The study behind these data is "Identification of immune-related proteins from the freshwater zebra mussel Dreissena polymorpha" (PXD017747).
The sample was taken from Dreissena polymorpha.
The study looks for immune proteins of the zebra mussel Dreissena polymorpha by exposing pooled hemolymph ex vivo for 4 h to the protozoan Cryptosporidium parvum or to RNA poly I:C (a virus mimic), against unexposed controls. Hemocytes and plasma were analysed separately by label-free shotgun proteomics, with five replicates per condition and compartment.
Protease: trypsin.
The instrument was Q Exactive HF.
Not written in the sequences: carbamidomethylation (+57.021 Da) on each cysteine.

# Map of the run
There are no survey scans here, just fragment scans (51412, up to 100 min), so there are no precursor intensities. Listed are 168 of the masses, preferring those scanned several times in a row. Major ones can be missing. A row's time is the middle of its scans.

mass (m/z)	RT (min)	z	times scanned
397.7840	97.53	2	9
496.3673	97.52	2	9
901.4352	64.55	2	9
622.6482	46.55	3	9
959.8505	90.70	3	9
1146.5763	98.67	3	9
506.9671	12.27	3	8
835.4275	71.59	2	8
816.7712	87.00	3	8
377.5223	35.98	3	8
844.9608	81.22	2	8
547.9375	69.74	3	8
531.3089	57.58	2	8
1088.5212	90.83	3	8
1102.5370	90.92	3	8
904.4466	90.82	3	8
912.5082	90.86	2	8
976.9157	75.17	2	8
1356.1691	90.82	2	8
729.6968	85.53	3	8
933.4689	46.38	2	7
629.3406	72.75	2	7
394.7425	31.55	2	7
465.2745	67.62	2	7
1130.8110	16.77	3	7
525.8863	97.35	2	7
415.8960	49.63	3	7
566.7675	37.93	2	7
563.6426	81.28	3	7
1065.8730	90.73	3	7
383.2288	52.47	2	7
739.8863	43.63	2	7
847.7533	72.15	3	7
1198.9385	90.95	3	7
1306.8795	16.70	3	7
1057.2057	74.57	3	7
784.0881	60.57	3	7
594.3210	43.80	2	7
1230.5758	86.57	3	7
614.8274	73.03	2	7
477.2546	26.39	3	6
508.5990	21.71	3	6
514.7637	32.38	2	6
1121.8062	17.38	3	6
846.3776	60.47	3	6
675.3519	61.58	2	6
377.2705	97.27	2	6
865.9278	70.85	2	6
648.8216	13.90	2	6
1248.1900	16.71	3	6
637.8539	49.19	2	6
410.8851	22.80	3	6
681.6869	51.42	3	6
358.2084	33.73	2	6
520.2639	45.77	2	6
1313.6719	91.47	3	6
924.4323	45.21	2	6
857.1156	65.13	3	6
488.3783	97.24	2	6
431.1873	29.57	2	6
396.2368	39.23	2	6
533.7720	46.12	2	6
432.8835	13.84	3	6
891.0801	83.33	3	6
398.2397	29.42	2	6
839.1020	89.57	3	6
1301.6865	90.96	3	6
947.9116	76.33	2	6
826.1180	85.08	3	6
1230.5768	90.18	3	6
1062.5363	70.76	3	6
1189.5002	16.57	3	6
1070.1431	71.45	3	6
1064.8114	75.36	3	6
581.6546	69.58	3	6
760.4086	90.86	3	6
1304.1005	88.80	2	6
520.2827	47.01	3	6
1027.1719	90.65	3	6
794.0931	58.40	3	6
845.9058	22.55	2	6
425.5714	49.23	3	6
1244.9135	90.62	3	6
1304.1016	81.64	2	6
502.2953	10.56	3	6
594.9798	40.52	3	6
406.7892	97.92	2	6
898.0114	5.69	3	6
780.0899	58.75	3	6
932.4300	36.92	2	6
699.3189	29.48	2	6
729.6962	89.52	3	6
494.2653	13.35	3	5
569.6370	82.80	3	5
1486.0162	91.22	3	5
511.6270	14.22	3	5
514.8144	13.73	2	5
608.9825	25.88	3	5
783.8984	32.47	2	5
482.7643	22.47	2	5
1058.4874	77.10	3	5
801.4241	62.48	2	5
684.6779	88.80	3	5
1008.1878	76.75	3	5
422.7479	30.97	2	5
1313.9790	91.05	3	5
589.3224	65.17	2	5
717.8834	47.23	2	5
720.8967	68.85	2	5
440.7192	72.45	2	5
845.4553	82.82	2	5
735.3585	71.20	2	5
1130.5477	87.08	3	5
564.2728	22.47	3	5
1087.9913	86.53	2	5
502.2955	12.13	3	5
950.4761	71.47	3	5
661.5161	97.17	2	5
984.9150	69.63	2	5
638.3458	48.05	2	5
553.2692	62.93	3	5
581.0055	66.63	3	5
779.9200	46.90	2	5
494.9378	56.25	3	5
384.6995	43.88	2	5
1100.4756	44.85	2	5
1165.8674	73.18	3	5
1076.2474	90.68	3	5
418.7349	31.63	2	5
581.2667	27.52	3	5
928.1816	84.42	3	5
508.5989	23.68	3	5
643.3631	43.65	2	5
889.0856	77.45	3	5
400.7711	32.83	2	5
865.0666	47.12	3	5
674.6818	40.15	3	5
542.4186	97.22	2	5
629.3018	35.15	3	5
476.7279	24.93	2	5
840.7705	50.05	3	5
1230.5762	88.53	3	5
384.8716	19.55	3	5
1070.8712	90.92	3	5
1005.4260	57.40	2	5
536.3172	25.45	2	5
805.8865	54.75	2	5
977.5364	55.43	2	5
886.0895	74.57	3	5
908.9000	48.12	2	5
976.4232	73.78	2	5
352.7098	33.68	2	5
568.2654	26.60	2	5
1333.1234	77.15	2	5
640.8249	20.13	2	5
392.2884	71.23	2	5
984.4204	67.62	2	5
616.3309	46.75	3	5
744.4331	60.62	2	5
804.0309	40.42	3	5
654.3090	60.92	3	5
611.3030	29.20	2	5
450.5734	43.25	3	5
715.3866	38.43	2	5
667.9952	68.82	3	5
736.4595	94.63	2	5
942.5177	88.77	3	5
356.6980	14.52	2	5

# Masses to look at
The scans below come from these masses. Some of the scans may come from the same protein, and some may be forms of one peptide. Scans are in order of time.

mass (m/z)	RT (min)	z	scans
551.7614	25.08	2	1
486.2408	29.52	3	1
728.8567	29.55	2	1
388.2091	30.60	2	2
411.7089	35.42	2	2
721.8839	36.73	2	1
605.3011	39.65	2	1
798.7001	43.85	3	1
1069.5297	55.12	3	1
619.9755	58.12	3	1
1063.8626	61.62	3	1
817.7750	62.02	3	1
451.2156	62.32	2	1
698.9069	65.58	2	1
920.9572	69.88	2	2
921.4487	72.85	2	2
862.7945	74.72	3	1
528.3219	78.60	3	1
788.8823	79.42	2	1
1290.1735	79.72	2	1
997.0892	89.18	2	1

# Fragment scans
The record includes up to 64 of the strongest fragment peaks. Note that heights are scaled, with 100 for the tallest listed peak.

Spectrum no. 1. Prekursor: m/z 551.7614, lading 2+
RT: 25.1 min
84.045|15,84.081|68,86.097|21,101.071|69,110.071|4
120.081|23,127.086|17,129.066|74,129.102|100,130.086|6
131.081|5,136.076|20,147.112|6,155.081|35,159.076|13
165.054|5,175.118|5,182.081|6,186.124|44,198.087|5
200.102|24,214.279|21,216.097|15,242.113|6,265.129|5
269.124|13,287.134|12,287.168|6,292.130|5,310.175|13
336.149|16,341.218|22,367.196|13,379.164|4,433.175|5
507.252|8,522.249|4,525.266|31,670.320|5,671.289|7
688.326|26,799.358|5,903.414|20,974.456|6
Peaks accounted for: 182.081 (y1 +Y) | 310.175 (y2 +K) | 367.196 (y3 +G) | 525.266 (y5 +GT) | 688.326 (y6 +Y) | 903.414 (y8 +SQ) | 974.456 (y9 +A) | 129.066 (b2 +GA) | 200.102 (b3 +A) | 287.134 (b4 +S) | 507.252 (y5-H2O) | 670.320 (y6-H2O) | 799.358 (y7-NH3) | 269.124 (b4-H2O) | 101.071 (a2) | 131.081 (int AS-CO) | 159.076 (int AS) | 186.124 (int GK) | 198.087 (int SQ-H2O) | 216.097 (int SQ) | 287.168 (int TGK) | 292.130 (int QY) | 84.045 (Imm-Q-NH3) | 84.081 (Imm-K-NH3) | 136.076 (Imm-Y)
Peptide call: GAASQYGTGKY
Confidence in the match: confident
Lower-ranked matches: n/a

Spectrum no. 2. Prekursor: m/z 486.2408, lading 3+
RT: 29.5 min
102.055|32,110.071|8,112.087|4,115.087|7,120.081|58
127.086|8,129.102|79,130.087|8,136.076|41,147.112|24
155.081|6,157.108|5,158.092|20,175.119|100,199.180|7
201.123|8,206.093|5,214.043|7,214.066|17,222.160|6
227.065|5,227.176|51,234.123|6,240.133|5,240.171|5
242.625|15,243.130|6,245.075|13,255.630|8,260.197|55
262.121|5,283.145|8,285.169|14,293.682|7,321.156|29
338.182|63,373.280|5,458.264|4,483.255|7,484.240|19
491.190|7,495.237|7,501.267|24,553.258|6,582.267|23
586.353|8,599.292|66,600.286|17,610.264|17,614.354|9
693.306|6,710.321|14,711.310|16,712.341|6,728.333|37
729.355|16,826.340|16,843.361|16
Peaks accounted for: 175.119 (y1 +R) | 338.182 (y2 +Y) | 243.130 (y3^2+ +F) | 599.292 (y4 +N) | 728.333 (y5 +E) | 843.361 (y6 +D) | 129.102 (b2^2+ +KK) | 501.267 (b4 +ED) | 614.354 (b5 +L) | 157.108 (y1-H2O) | 158.092 (y1-NH3) | 321.156 (y2-NH3) | 582.267 (y4-NH3) | 710.321 (y5-H2O) | 711.310 (y5-NH3) | 826.340 (y6-NH3) | 240.171 (b2-NH3) | 483.255 (b4-H2O) | 484.240 (b4-NH3) | 242.625 (b4-NH3^2+) | 712.341 (b6-NH3) | 586.353 (a5) | 227.065 (int ED-H2O) | 234.123 (int NF-CO) | 245.075 (int ED) | 262.121 (int NF) | 102.055 (Imm-E) | 112.087 (Imm-R-NH3) | 120.081 (Imm-F) | 136.076 (Imm-Y)
Peptide call: KKEDLDENFYR
Confidence in the match: confident
Lower-ranked matches: n/a

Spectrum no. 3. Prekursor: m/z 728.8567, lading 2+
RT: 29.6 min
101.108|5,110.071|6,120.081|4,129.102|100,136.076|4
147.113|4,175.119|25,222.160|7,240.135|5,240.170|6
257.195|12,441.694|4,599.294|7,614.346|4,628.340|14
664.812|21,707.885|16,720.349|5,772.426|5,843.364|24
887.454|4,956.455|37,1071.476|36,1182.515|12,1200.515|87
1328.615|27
Same neutral mass as scan 2, in a different charge state and at about the same time. The peaks in common include scan 2's b5, y1, y4 and y6.
Peaks accounted for: 175.119 (y1 +R) | 599.294 (y4 +NFY) | 843.364 (y6 +DE) | 956.455 (y7 +L) | 1071.476 (y8 +D) | 1200.515 (y9 +E) | 1328.615 (y10 +K) | 664.812 (y10^2+) | 257.195 (b2 +KK) | 614.346 (b5 +EDL) | 1182.515 (y9-H2O) | 240.170 (b2-NH3) | 101.108 (a1) | 720.349 (p-NH3^2+) | 120.081 (Imm-F) | 136.076 (Imm-Y)
Peptide call: KKEDLDENFYR
Confidence in the match: confident
Lower-ranked matches: n/a

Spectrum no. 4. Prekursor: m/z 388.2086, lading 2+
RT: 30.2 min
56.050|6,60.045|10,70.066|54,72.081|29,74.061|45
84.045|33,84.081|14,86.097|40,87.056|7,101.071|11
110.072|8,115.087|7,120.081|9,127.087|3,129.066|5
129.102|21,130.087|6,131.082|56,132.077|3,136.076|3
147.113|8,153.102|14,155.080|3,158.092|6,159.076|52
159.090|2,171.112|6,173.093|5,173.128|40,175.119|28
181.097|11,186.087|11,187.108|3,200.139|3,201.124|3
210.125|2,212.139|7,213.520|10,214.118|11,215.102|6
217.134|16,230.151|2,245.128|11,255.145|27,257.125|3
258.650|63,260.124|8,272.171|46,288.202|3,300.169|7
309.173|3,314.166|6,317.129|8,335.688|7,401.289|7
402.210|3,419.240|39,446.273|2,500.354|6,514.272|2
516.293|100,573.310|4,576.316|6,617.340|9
Peaks accounted for: 175.119 (y1 +R) | 272.171 (y2 +P) | 419.240 (y3 +F) | 516.293 (y4 +P) | 258.650 (y4^2+) | 617.340 (y5 +T) | 309.173 (y5^2+) | 159.076 (b2 +SA) | 260.124 (b3 +T) | 158.092 (y1-NH3) | 255.145 (y2-NH3) | 402.210 (y3-NH3) | 300.169 (y5-H2O^2+) | 335.688 (y6-H2O^2+) | 60.045 (a1) | 131.082 (a2) | 155.080 (int AT-H2O) | 173.093 (int AT) | 217.134 (int PF-CO) | 245.128 (int PF) | 70.066 (Imm-P) | 74.061 (Imm-T) | 120.081 (Imm-F)
Peptide call: SATPFPR
Confidence in the match: probable
Lower-ranked matches: n/a

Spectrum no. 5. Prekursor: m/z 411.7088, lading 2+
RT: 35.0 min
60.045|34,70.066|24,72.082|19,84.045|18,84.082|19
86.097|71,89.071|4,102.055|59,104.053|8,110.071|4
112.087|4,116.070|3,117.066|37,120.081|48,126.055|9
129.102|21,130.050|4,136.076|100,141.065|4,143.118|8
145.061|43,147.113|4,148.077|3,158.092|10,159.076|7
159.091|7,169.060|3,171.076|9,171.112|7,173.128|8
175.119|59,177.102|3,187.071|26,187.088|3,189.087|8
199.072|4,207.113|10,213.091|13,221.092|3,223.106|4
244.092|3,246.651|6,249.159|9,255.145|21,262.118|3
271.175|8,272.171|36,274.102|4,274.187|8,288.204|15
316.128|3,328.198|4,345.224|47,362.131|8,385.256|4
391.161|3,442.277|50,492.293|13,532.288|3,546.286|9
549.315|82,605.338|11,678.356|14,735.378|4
Peaks accounted for: 175.119 (y1 +R) | 288.204 (y2 +I) | 345.224 (y3 +G) | 492.293 (y4 +F) | 246.651 (y4^2+) | 549.315 (y5 +G) | 678.356 (y6 +E) | 735.378 (y7 +G) | 145.061 (b2 +SG) | 274.102 (b3 +E) | 158.092 (y1-NH3) | 271.175 (y2-NH3) | 328.198 (y3-NH3) | 532.288 (y5-NH3) | 60.045 (a1) | 117.066 (a2) | 143.118 (int GI-CO) | 159.076 (int GE-CO) | 169.060 (int GE-H2O) | 171.112 (int GI) | 187.071 (int GE) | 244.092 (int GEG) | 262.118 (int GFG) | 391.161 (int GEGF) | 84.045 (Imm-E-H2O) | 86.097 (Imm-L/I) | 102.055 (Imm-E) | 112.087 (Imm-R-NH3) | 120.081 (Imm-F)
Peptide call: SGEGFGIR
Confidence in the match: confident
Lower-ranked matches: n/a

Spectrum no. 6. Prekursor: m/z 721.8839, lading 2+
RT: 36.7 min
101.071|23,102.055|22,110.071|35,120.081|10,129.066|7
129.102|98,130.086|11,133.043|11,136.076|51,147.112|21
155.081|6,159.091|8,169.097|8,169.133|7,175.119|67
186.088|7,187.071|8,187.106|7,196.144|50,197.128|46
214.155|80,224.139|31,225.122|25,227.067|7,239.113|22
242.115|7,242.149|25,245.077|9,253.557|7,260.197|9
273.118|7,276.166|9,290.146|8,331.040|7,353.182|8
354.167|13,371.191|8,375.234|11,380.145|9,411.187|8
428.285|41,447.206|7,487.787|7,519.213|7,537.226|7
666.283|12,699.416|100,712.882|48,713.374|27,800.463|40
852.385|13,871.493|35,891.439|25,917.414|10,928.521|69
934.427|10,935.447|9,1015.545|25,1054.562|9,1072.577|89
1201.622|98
Peaks accounted for: 175.119 (y1 +R) | 276.166 (y2 +T) | 375.234 (y3 +V) | 699.416 (y6 +PVQ) | 800.463 (y7 +T) | 871.493 (y8 +A) | 928.521 (y9 +G) | 1015.545 (y10 +S) | 1072.577 (y11 +G) | 1201.622 (y12 +E) | 242.149 (b2 +QL) | 371.191 (b3 +E) | 1054.562 (y11-H2O) | 224.139 (b2-H2O) | 225.122 (b2-NH3) | 353.182 (b3-H2O) | 354.167 (b3-NH3) | 411.187 (b4-NH3) | 101.071 (a1) | 214.155 (a2) | 712.882 (p-H2O^2+) | 713.374 (p-NH3^2+) | 129.066 (int GA) | 169.133 (int PV-CO) | 187.071 (int EG) | 197.128 (int PV) | 273.118 (int GSGA) | 102.055 (Imm-E)
Peptide call: QLEGSGATPVQVTR
Confidence in the match: confident
Lower-ranked matches: n/a

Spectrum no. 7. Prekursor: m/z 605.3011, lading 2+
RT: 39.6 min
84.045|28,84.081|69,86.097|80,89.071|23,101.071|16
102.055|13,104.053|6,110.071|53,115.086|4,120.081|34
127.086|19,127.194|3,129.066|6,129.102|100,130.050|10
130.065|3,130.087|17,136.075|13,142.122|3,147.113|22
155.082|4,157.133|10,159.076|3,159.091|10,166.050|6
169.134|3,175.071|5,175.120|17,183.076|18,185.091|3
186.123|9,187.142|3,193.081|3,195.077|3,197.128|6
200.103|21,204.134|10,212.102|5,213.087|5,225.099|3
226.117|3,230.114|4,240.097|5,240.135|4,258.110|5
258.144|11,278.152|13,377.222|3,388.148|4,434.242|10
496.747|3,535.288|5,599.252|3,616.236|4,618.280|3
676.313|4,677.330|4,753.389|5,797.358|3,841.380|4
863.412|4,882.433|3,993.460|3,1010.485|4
Peaks accounted for: 147.113 (y1 +K) | 278.152 (y2 +M) | 377.222 (y3 +V) | 434.242 (y4 +G) | 535.288 (y5 +T) | 753.389 (y7 +FA) | 882.433 (y8 +E) | 1010.485 (y9 +Q) | 200.103 (b2 +AQ) | 129.102 (y1-H2O) | 130.087 (y1-NH3) | 993.460 (y9-NH3) | 496.747 (y9-H2O^2+) | 183.076 (b2-NH3) | 212.102 (int ATG-H2O) | 230.114 (int ATG) | 240.135 (int TGV-H2O) | 258.144 (int TGV) | 84.045 (Imm-E-H2O) | 84.081 (Imm-K-NH3) | 101.071 (Imm-Q) | 102.055 (Imm-E) | 104.053 (Imm-M) | 120.081 (Imm-F)
Peptide call: AQQEFATGVMK
Confidence in the match: confident
Lower-ranked matches: n/a

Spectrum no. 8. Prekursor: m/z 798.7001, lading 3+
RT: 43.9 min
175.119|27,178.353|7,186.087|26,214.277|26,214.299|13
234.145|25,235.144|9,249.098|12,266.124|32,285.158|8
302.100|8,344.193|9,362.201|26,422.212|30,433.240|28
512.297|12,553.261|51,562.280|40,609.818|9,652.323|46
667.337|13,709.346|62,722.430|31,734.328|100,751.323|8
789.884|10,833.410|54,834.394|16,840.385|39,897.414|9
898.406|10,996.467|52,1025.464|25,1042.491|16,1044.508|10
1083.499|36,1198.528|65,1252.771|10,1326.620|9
Peaks accounted for: none made
Peptide call: unknown

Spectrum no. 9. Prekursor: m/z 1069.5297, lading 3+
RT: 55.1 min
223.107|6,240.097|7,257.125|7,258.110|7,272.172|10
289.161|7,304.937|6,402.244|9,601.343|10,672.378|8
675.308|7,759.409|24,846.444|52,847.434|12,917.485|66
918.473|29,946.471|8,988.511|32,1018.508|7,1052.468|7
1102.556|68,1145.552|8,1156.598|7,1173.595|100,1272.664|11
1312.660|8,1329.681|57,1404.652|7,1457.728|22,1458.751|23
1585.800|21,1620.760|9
Peaks accounted for: 402.244 (y4) | 601.343 (y6 +AQ) | 672.378 (y7 +A) | 759.409 (y8 +S) | 846.444 (y9 +S) | 917.485 (y10 +A) | 988.511 (y11 +A) | 1102.556 (y12 +N) | 1173.595 (y13 +A) | 1272.664 (y14 +V) | 1329.681 (y15 +G) | 1457.728 (y16 +Q) | 1585.800 (y17 +Q) | 675.308 (b6) | 1620.760 (b15) | 1312.660 (y15-NH3) | 240.097 (int QE-H2O) | 257.125 (int QQ) | 258.110 (int QE)
Peptide call: AQQEFATGVM(ox)KNEAVQQGVANAASSAAQGAVR via the M+1 peak
Confidence in the match: probable
Lower-ranked matches: n/a

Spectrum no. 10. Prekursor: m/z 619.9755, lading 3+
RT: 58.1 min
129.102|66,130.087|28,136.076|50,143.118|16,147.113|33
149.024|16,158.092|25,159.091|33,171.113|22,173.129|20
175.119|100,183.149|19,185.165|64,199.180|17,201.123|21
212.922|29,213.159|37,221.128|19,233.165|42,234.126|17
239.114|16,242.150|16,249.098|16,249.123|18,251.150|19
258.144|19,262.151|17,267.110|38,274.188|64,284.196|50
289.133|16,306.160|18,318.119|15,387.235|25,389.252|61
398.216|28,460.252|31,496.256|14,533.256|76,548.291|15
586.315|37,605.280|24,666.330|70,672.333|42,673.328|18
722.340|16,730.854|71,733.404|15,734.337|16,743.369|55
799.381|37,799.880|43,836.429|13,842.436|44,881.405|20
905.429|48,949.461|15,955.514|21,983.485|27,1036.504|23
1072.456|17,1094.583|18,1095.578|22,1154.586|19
Peaks accounted for: 175.119 (y1 +R) | 389.252 (y3 +TL) | 387.235 (y6^2+ +RLD) | 586.315 (y9^2+ +PWD) | 666.330 (y10^2+ +C) | 730.854 (y11^2+ +E) | 799.381 (y12^2+ +H) | 533.256 (y12^3+) | 398.216 (b3 +FLH) | 158.092 (y1-NH3) | 1154.586 (y9-NH3) | 722.340 (y11-NH3^2+) | 233.165 (a2) | 159.091 (Imm-W) | 799.880 (y12^2+ M+1)
Peptide call: FLHECPWDRLDTLR
Confidence in the match: confident
Lower-ranked matches: n/a
Probably mixed in: GIILVAPDTSPR (2+, m/z 619.86): 171.113 (b2) | 284.196 (b3) | 460.252 (y4) | 672.333 (y6) | 743.369 (y7) | 842.436 (y8)

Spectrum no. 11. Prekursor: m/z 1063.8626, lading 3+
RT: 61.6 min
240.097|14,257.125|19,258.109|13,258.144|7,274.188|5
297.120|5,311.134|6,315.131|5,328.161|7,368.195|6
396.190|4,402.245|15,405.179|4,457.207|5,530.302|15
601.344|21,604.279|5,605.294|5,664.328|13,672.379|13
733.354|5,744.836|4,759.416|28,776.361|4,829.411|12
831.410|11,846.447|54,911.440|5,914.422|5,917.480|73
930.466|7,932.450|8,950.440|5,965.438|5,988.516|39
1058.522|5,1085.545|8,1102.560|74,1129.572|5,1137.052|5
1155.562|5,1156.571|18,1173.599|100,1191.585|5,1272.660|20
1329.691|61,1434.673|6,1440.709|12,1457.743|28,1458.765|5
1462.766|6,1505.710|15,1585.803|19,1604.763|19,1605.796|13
Peaks accounted for: 274.188 (y2 +VR) | 402.245 (y4 +GA) | 530.302 (y5 +Q) | 601.344 (y6 +A) | 672.379 (y7 +A) | 759.416 (y8 +S) | 846.447 (y9 +S) | 917.480 (y10 +A) | 988.516 (y11 +A) | 1102.560 (y12 +N) | 1173.599 (y13 +A) | 1272.660 (y14 +V) | 1329.691 (y15 +G) | 1457.743 (y16 +Q) | 1585.803 (y17 +Q) | 1129.572 (y23^2+) | 328.161 (b3 +AQQ) | 457.207 (b4 +E) | 604.279 (b5 +F) | 776.361 (b7 +AT) | 932.450 (b9 +GV) | 1191.585 (b11 +MK) | 1434.673 (b13 +NE) | 1505.710 (b14 +A) | 1604.763 (b15 +V) | 1137.052 (b22^2+) | 829.411 (y9-NH3) | 1085.545 (y12-NH3) | 1156.571 (y13-NH3) | 1440.709 (y16-NH3) | 311.134 (b3-NH3) | 744.836 (b14-NH3^2+) | 240.097 (int QE-H2O) | 257.125 (int QQ) | 258.109 (int QE) | 258.144 (int TGV) | 297.120 (int NEA-H2O) | 315.131 (int NEA) | 405.179 (int QEF)
Peptide call: AQQEFATGVMKNEAVQQGVANAASSAAQGAVR
Confidence in the match: confident
Lower-ranked matches: n/a

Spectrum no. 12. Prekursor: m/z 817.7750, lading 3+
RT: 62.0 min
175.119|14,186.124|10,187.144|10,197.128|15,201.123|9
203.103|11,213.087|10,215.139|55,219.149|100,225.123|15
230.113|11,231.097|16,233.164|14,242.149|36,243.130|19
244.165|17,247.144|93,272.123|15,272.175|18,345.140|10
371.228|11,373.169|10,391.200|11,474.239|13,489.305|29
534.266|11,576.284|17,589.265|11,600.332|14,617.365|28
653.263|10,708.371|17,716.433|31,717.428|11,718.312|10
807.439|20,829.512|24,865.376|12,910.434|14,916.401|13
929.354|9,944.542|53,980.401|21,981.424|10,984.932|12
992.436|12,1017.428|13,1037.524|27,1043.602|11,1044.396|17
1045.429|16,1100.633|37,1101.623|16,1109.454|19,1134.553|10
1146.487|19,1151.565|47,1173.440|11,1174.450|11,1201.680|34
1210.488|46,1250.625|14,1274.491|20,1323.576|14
Peaks accounted for: 489.305 (y4) | 617.365 (y5 +Q) | 716.433 (y6 +V) | 829.512 (y7 +L) | 944.542 (y8 +D) | 1043.602 (y9 +V) | 1100.633 (y10 +G) | 1201.680 (y11 +T) | 242.149 (b2 +LQ) | 708.371 (b6) | 807.439 (b7 +V) | 1037.524 (b9 +TE) | 1151.565 (b10 +N) | 576.284 (b10^2+) | 1250.625 (b11 +V) | 371.228 (y3-NH3) | 600.332 (y5-NH3) | 225.123 (b2-NH3) | 1134.553 (b10-NH3) | 272.123 (int GVD) | 345.140 (int TEN)
Peptide call: LQVEHTVTENVTGVDLVQTQIK
Confidence in the match: confident
Lower-ranked matches: n/a

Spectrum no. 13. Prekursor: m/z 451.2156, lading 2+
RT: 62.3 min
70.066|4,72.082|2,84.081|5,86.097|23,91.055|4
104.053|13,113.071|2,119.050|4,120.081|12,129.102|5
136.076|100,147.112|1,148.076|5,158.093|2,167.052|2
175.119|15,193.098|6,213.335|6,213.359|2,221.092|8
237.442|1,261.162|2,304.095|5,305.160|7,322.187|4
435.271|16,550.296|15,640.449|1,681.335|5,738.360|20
Peaks accounted for: 175.119 (y1 +R) | 322.187 (y2 +F) | 435.271 (y3 +I) | 550.296 (y4 +D) | 681.335 (y5 +M) | 738.360 (y6 +G) | 221.092 (b2 +YG) | 158.093 (y1-NH3) | 305.160 (y2-NH3) | 193.098 (a2) | 304.095 (int GMD) | 86.097 (Imm-L/I) | 104.053 (Imm-M) | 120.081 (Imm-F) | 136.076 (Imm-Y)
Peptide call: YGMDIFR
Confidence in the match: confident
Lower-ranked matches: n/a

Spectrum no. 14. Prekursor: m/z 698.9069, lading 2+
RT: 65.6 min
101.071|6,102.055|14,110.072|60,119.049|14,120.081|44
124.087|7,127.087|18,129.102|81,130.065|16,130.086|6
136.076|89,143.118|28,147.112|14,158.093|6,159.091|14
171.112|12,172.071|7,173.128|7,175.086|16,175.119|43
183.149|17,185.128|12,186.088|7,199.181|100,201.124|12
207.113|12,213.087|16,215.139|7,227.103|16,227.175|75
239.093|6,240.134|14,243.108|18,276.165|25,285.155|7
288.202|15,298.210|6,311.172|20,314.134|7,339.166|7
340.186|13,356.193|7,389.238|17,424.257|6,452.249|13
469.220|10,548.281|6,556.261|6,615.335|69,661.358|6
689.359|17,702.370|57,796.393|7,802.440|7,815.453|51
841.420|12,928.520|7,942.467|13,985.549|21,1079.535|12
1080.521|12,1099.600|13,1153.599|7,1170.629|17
Peaks accounted for: 147.112 (y1 +K) | 389.238 (y3 +LE) | 615.335 (y5 +PE) | 702.370 (y6 +S) | 815.453 (y7 +I) | 928.520 (y8 +I) | 985.549 (y9 +G) | 1099.600 (y10 +N) | 1170.629 (y11 +A) | 227.175 (b2 +LL) | 298.210 (b3 +A) | 129.102 (y1-H2O) | 130.086 (y1-NH3) | 1153.599 (y11-NH3) | 452.249 (b5-NH3) | 199.181 (a2) | 243.108 (int ANG) | 285.155 (int NGI) | 314.134 (int SPE) | 340.186 (int PEL) | 356.193 (int LANG) | 102.055 (Imm-E)
Peptide call: LLANGIISPELEK
Confidence in the match: confident
Lower-ranked matches: n/a

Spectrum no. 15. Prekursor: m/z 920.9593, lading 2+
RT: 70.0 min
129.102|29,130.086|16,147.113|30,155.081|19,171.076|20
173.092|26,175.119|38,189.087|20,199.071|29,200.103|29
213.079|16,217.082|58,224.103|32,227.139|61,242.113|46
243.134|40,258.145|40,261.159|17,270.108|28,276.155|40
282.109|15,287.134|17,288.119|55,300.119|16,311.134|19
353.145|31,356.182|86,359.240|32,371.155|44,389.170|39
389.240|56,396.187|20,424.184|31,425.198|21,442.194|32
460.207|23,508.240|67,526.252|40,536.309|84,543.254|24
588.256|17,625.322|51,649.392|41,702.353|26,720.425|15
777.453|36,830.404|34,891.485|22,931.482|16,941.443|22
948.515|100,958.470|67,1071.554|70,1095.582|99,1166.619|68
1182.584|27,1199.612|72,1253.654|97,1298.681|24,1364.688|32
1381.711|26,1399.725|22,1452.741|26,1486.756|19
Peaks accounted for: 147.113 (y1 +K) | 276.155 (y2 +E) | 389.240 (y3 +L) | 536.309 (y4 +F) | 649.392 (y5 +L) | 720.425 (y6 +A) | 777.453 (y7 +G) | 891.485 (y8 +N) | 948.515 (y9 +G) | 1095.582 (y10 +F) | 1166.619 (y11 +A) | 1253.654 (y12 +S) | 1381.711 (y13 +Q) | 1452.741 (y14 +A) | 173.092 (b2 +AT) | 389.170 (b4 +SE) | 460.207 (b5 +A) | 588.256 (b6 +Q) | 129.102 (y1-H2O) | 130.086 (y1-NH3) | 258.145 (y2-H2O) | 931.482 (y9-NH3) | 1364.688 (y13-NH3) | 155.081 (b2-H2O) | 242.113 (b3-H2O) | 371.155 (b4-H2O) | 442.194 (b5-H2O) | 171.076 (int TS-H2O) | 189.087 (int TS) | 199.071 (int SE-H2O) | 200.103 (int AQ) | 217.082 (int SE) | 243.134 (int LE) | 261.159 (int LF) | 270.108 (int SEA-H2O) | 287.134 (int AQS) | 288.119 (int SEA)
Peptide call: ATSEAQSAFGNGALFLEK
Confidence in the match: confident
Lower-ranked matches: n/a

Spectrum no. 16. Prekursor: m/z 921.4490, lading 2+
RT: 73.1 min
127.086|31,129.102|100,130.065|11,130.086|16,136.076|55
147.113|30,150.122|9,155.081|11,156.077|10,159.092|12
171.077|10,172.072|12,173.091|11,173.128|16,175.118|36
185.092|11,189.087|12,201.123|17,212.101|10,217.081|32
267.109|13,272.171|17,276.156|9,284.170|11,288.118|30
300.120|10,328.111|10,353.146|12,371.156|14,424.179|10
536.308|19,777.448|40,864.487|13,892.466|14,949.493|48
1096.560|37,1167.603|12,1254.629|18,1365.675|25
Against scan 15, the neutral mass is about 0.98 Da heavier. Shared peaks include that scan's b2, y1, y2, y4 and y7. Shifted by that mass: scan 15's y8 to 892.466, y9 to 949.493, y10 to 1096.560, y11 to 1167.603, y12 to 1254.629.
Peaks accounted for: 147.113 (y1 +K) | 276.156 (y2 +E) | 536.308 (y4 +FL) | 777.448 (y7 +GAL) | 892.466 (y8 +N(deam)) | 949.493 (y9 +G) | 1096.560 (y10 +F) | 1167.603 (y11 +A) | 1254.629 (y12 +S) | 173.091 (b2 +AT) | 129.102 (y1-H2O) | 130.086 (y1-NH3) | 1365.675 (y13-NH3) | 155.081 (b2-H2O) | 371.156 (b4-H2O) | 288.118 (int SEA)
Peptide call: ATSEAQSAFGN(deam)GALFLEK
Confidence in the match: confident
Lower-ranked matches: n/a

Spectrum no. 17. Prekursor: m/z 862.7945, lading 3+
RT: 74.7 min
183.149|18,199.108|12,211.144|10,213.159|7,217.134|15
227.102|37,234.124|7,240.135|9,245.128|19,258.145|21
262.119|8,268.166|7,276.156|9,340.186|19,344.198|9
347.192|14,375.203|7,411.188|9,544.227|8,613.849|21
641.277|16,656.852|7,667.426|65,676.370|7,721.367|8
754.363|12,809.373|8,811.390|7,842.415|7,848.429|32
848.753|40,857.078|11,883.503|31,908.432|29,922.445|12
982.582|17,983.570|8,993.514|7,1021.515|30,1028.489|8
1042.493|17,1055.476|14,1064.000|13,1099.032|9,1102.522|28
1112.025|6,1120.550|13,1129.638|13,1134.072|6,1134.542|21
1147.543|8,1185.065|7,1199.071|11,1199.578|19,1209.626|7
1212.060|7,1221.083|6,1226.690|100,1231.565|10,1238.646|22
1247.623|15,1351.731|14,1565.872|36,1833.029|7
Peaks accounted for: 667.426 (y6) | 883.503 (y8 +SE) | 1129.638 (y10 +FV) | 1226.690 (y11 +P) | 613.849 (y11^2+) | 1565.872 (y14 +PEI) | 1833.029 (y17 +PAV) | 211.144 (b2 +LP) | 754.363 (b7) | 922.445 (b9 +PA) | 1021.515 (b10 +V) | 1247.623 (b12 +PE) | 183.149 (a2) | 268.166 (int PAV) | 340.186 (int PEI) | 344.198 (int PFV) | 411.188 (int PPSE) | 544.227 (int PSETE) | 641.277 (int PPSETE)
Peptide call: LPPSETEPAVPEIPFVSEPPKGLR
Confidence in the match: probable
Lower-ranked matches: n/a

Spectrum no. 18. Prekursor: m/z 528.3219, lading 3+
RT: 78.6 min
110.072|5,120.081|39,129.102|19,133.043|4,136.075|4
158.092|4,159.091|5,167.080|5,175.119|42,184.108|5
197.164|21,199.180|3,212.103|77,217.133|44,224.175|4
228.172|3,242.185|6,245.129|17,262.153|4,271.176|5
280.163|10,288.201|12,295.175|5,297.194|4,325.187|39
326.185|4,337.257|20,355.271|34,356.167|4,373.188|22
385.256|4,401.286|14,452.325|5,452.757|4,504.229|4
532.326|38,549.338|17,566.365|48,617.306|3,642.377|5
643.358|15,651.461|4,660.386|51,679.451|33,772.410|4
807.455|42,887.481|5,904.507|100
Peaks accounted for: 175.119 (y1 +R) | 288.201 (y2 +L) | 401.286 (y3 +L) | 532.326 (y4 +M) | 660.386 (y5 +Q) | 807.455 (y6 +F) | 904.507 (y7 +P) | 452.757 (y7^2+) | 242.185 (b2 +KL) | 355.271 (b3 +I) | 452.325 (b4 +P) | 566.365 (b5 +N) | 679.451 (b6 +I) | 158.092 (y1-NH3) | 271.176 (y2-NH3) | 643.358 (y5-NH3) | 887.481 (y7-NH3) | 224.175 (b2-H2O) | 337.257 (b3-H2O) | 549.338 (b5-NH3) | 184.108 (int PN-CO) | 212.103 (int PN) | 217.133 (int PF-CO) | 245.129 (int PF) | 325.187 (int IPN) | 373.188 (int PFQ) | 504.229 (int PFQM) | 617.306 (int PFQML) | 120.081 (Imm-F)
Peptide call: KLIPNIPFQMLLR
Confidence in the match: confident
Lower-ranked matches: n/a

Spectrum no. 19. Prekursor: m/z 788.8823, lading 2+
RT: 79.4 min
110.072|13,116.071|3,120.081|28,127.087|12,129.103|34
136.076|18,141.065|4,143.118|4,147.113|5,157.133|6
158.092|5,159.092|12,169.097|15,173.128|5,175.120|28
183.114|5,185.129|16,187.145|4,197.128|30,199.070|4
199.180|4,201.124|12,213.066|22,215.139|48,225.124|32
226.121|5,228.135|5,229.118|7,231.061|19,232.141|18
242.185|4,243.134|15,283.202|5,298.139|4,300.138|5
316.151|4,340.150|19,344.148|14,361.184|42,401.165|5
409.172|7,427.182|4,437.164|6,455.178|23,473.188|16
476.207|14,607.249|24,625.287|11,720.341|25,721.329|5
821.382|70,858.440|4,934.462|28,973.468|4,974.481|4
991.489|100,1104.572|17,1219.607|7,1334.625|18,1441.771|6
Peaks accounted for: 175.120 (y1 +R) | 232.141 (y2 +G) | 361.184 (y3 +E) | 476.207 (y4 +D) | 607.249 (y5 +M) | 720.341 (y6 +L) | 821.382 (y7 +T) | 934.462 (y8 +L) | 991.489 (y9 +G) | 1104.572 (y10 +L) | 1219.607 (y11 +D) | 1334.625 (y12 +D) | 243.134 (b2 +EL) | 473.188 (b4 +DD) | 158.092 (y1-NH3) | 973.468 (y9-H2O) | 225.124 (b2-H2O) | 340.150 (b3-H2O) | 455.178 (b4-H2O) | 625.287 (b6-H2O) | 215.139 (a2) | 201.124 (int LD-CO) | 229.118 (int LD) | 231.061 (int DD) | 344.148 (int LDD) | 401.165 (int DDLG)
Peptide call: ELDDLGLTLMDEGR
Confidence in the match: confident
Lower-ranked matches: n/a

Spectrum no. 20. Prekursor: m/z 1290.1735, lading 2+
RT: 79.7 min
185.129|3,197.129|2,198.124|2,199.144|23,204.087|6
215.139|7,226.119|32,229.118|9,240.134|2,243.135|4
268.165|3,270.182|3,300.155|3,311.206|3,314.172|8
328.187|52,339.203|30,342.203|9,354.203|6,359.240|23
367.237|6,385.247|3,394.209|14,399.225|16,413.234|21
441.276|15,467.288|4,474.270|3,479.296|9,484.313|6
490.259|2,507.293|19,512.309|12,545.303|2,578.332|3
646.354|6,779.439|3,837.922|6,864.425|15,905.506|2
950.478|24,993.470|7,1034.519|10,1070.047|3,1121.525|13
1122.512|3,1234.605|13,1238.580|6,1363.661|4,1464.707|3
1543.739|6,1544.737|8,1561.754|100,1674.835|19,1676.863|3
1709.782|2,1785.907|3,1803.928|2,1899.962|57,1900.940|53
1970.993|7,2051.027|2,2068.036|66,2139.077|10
Peaks accounted for: 359.240 (y3 +AIR) | 474.270 (y4 +D) | 545.303 (y5 +A) | 646.354 (y6 +T) | 864.425 (y8 +SM) | 993.470 (y9 +E) | 1121.525 (y10 +Q) | 1234.605 (y11 +I) | 1363.661 (y12 +E) | 1464.707 (y13 +T) | 1561.754 (y14 +P) | 1674.835 (y15 +L) | 837.922 (y15^2+) | 1899.962 (y17 +PQ) | 950.478 (y17^2+) | 1970.993 (y18 +A) | 2068.036 (y19 +P) | 1034.519 (y19^2+) | 2139.077 (y20 +A) | 1070.047 (y20^2+) | 199.144 (b2 +VV) | 328.187 (b3 +E) | 441.276 (b4 +I) | 512.309 (b5 +A) | 905.506 (b9) | 1543.739 (y14-H2O) | 1544.737 (y14-NH3) | 2051.027 (y19-NH3) | 1785.907 (b17-NH3) | 484.313 (a5) | 185.129 (int IA) | 198.124 (int PQ-CO) | 215.139 (int EI-CO) | 226.119 (int PQ) | 229.118 (int VE) | 240.134 (int APA) | 243.135 (int EI) | 300.155 (int DAI) | 314.172 (int EIA) | 339.203 (int PQL) | 342.203 (int VEI) | 394.209 (int PAPQ) | 507.293 (int PAPQL)
Peptide call: VVEIAPAPQLPTEIQESMTADAIR
Confidence in the match: confident
Lower-ranked matches: n/a

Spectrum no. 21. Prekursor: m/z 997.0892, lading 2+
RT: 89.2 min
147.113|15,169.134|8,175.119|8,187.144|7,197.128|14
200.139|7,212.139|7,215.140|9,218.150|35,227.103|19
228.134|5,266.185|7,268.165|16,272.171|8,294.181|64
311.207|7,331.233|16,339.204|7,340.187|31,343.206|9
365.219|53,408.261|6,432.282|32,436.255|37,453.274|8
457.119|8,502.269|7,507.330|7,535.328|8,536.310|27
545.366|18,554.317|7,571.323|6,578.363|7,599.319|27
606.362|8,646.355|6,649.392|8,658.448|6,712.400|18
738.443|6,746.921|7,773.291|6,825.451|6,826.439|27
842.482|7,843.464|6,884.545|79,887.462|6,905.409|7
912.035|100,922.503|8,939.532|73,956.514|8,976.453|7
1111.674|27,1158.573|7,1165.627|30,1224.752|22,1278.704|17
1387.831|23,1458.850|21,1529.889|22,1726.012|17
Peaks accounted for: 147.113 (y1 +K) | 218.150 (y2 +A) | 331.233 (y3 +I) | 432.282 (y4 +T) | 545.366 (y5 +I) | 658.448 (y6 +I) | 884.545 (y8 +PE) | 1111.674 (y10 +NI) | 1224.752 (y11 +L) | 1387.831 (y12 +Y) | 1458.850 (y13 +A) | 1529.889 (y14 +A) | 1726.012 (y16 +PV) | 912.035 (y17^2+ +P) | 268.165 (b3 +GLP) | 365.219 (b4 +P) | 535.328 (b6 +VA) | 606.362 (b7 +A) | 200.139 (y2-H2O) | 507.330 (a6) | 578.363 (a7) | 169.134 (int PV-CO) | 187.144 (int IT-CO) | 197.128 (int PV) | 215.140 (int IT) | 227.103 (int PE) | 228.134 (int LN) | 294.181 (int PPV) | 339.204 (int PVAA) | 340.187 (int IPE) | 436.255 (int PPVAA) | 453.274 (int IPEI) | 502.269 (int PVAAY) | 554.317 (int PEIIT) | 599.319 (int PPVAAY)
Peptide call: GLPPVAAYLNIPEIITIAK
Confidence in the match: confident
Lower-ranked matches: n/a

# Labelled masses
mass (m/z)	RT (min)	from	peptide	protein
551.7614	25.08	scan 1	GAASQYGTGKY	Secretory carrier-associated membrane protein (A0A9D4KBR6)
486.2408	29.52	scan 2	KKEDLDENFYR	Pyruvate carboxylase (A0A9D4LCL5)
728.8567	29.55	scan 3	KKEDLDENFYR	Pyruvate carboxylase (A0A9D4LCL5)
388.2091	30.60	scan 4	SATPFPR	Pyruvate carboxylase (A0A9D4LCL5)
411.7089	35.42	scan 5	SGEGFGIR	Pyruvate carboxylase (A0A9D4LCL5)
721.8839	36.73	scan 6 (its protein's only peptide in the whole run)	QLEGSGATPVQVTR	Nucleoprotein TPR/MLP1-2 domain-containing protein (A0A9D4BAK3) (rests on one peptide)
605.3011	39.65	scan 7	AQQEFATGVMK	Secretory carrier-associated membrane protein (A0A9D4KBR6)
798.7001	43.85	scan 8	unlabelled	-
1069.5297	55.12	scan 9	AQQEFATGVM(ox)KNEAVQQGVANAASSAAQGAVR via the M+1 peak	Secretory carrier-associated membrane protein (A0A9D4KBR6)
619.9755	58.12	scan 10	FLHECPWDRLDTLR	Pyruvate carboxylase (A0A9D4LCL5)
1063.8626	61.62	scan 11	AQQEFATGVMKNEAVQQGVANAASSAAQGAVR	Secretory carrier-associated membrane protein (A0A9D4KBR6)
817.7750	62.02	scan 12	LQVEHTVTENVTGVDLVQTQIK	Pyruvate carboxylase (A0A9D4LCL5)
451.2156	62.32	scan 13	YGMDIFR	Pyruvate carboxylase (A0A9D4LCL5)
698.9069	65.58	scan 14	LLANGIISPELEK	arginine--tRNA ligase (A0A9D4K7R2)
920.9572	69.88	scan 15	ATSEAQSAFGNGALFLEK	Pyruvate carboxylase (A0A9D4LCL5)
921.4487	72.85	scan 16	ATSEAQSAFGN(deam)GALFLEK	Pyruvate carboxylase (A0A9D4LCL5)
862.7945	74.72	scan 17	LPPSETEPAVPEIPFVSEPPKGLR	Pyruvate carboxylase (A0A9D4LCL5)
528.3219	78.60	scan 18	KLIPNIPFQMLLR	Pyruvate carboxylase (A0A9D4LCL5)
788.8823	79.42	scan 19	ELDDLGLTLMDEGR	arginine--tRNA ligase (A0A9D4K7R2)
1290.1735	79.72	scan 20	VVEIAPAPQLPTEIQESMTADAIR	Pyruvate carboxylase (A0A9D4LCL5)
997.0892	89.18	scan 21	GLPPVAAYLNIPEIITIAK	Pyruvate carboxylase (A0A9D4LCL5)

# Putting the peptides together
- Scans 1, 7, 9 and 11: 3 peptides of Secretory carrier-associated membrane protein (DPMN_110234, A0A9D4KBR6). These scans cover residues 299-341 of its 341 residues.
- Scans 2, 3, 4, 5, 10, 12, 13, 15, 16, 17, 18, 20 and 21: 11 peptides of Pyruvate carboxylase (DPMN_097245, A0A9D4LCL5). These scans cover residues 45-51, 108-126, 228-256, 293-316, 348-369, 418-425, 539-562, 638-664 and 689-695 of its 761 residues.
- Scans 14 and 19: 2 peptides of arginine--tRNA ligase (DPMN_108013, A0A9D4K7R2). These scans cover residues 35-47 and 349-362 of its 450 residues.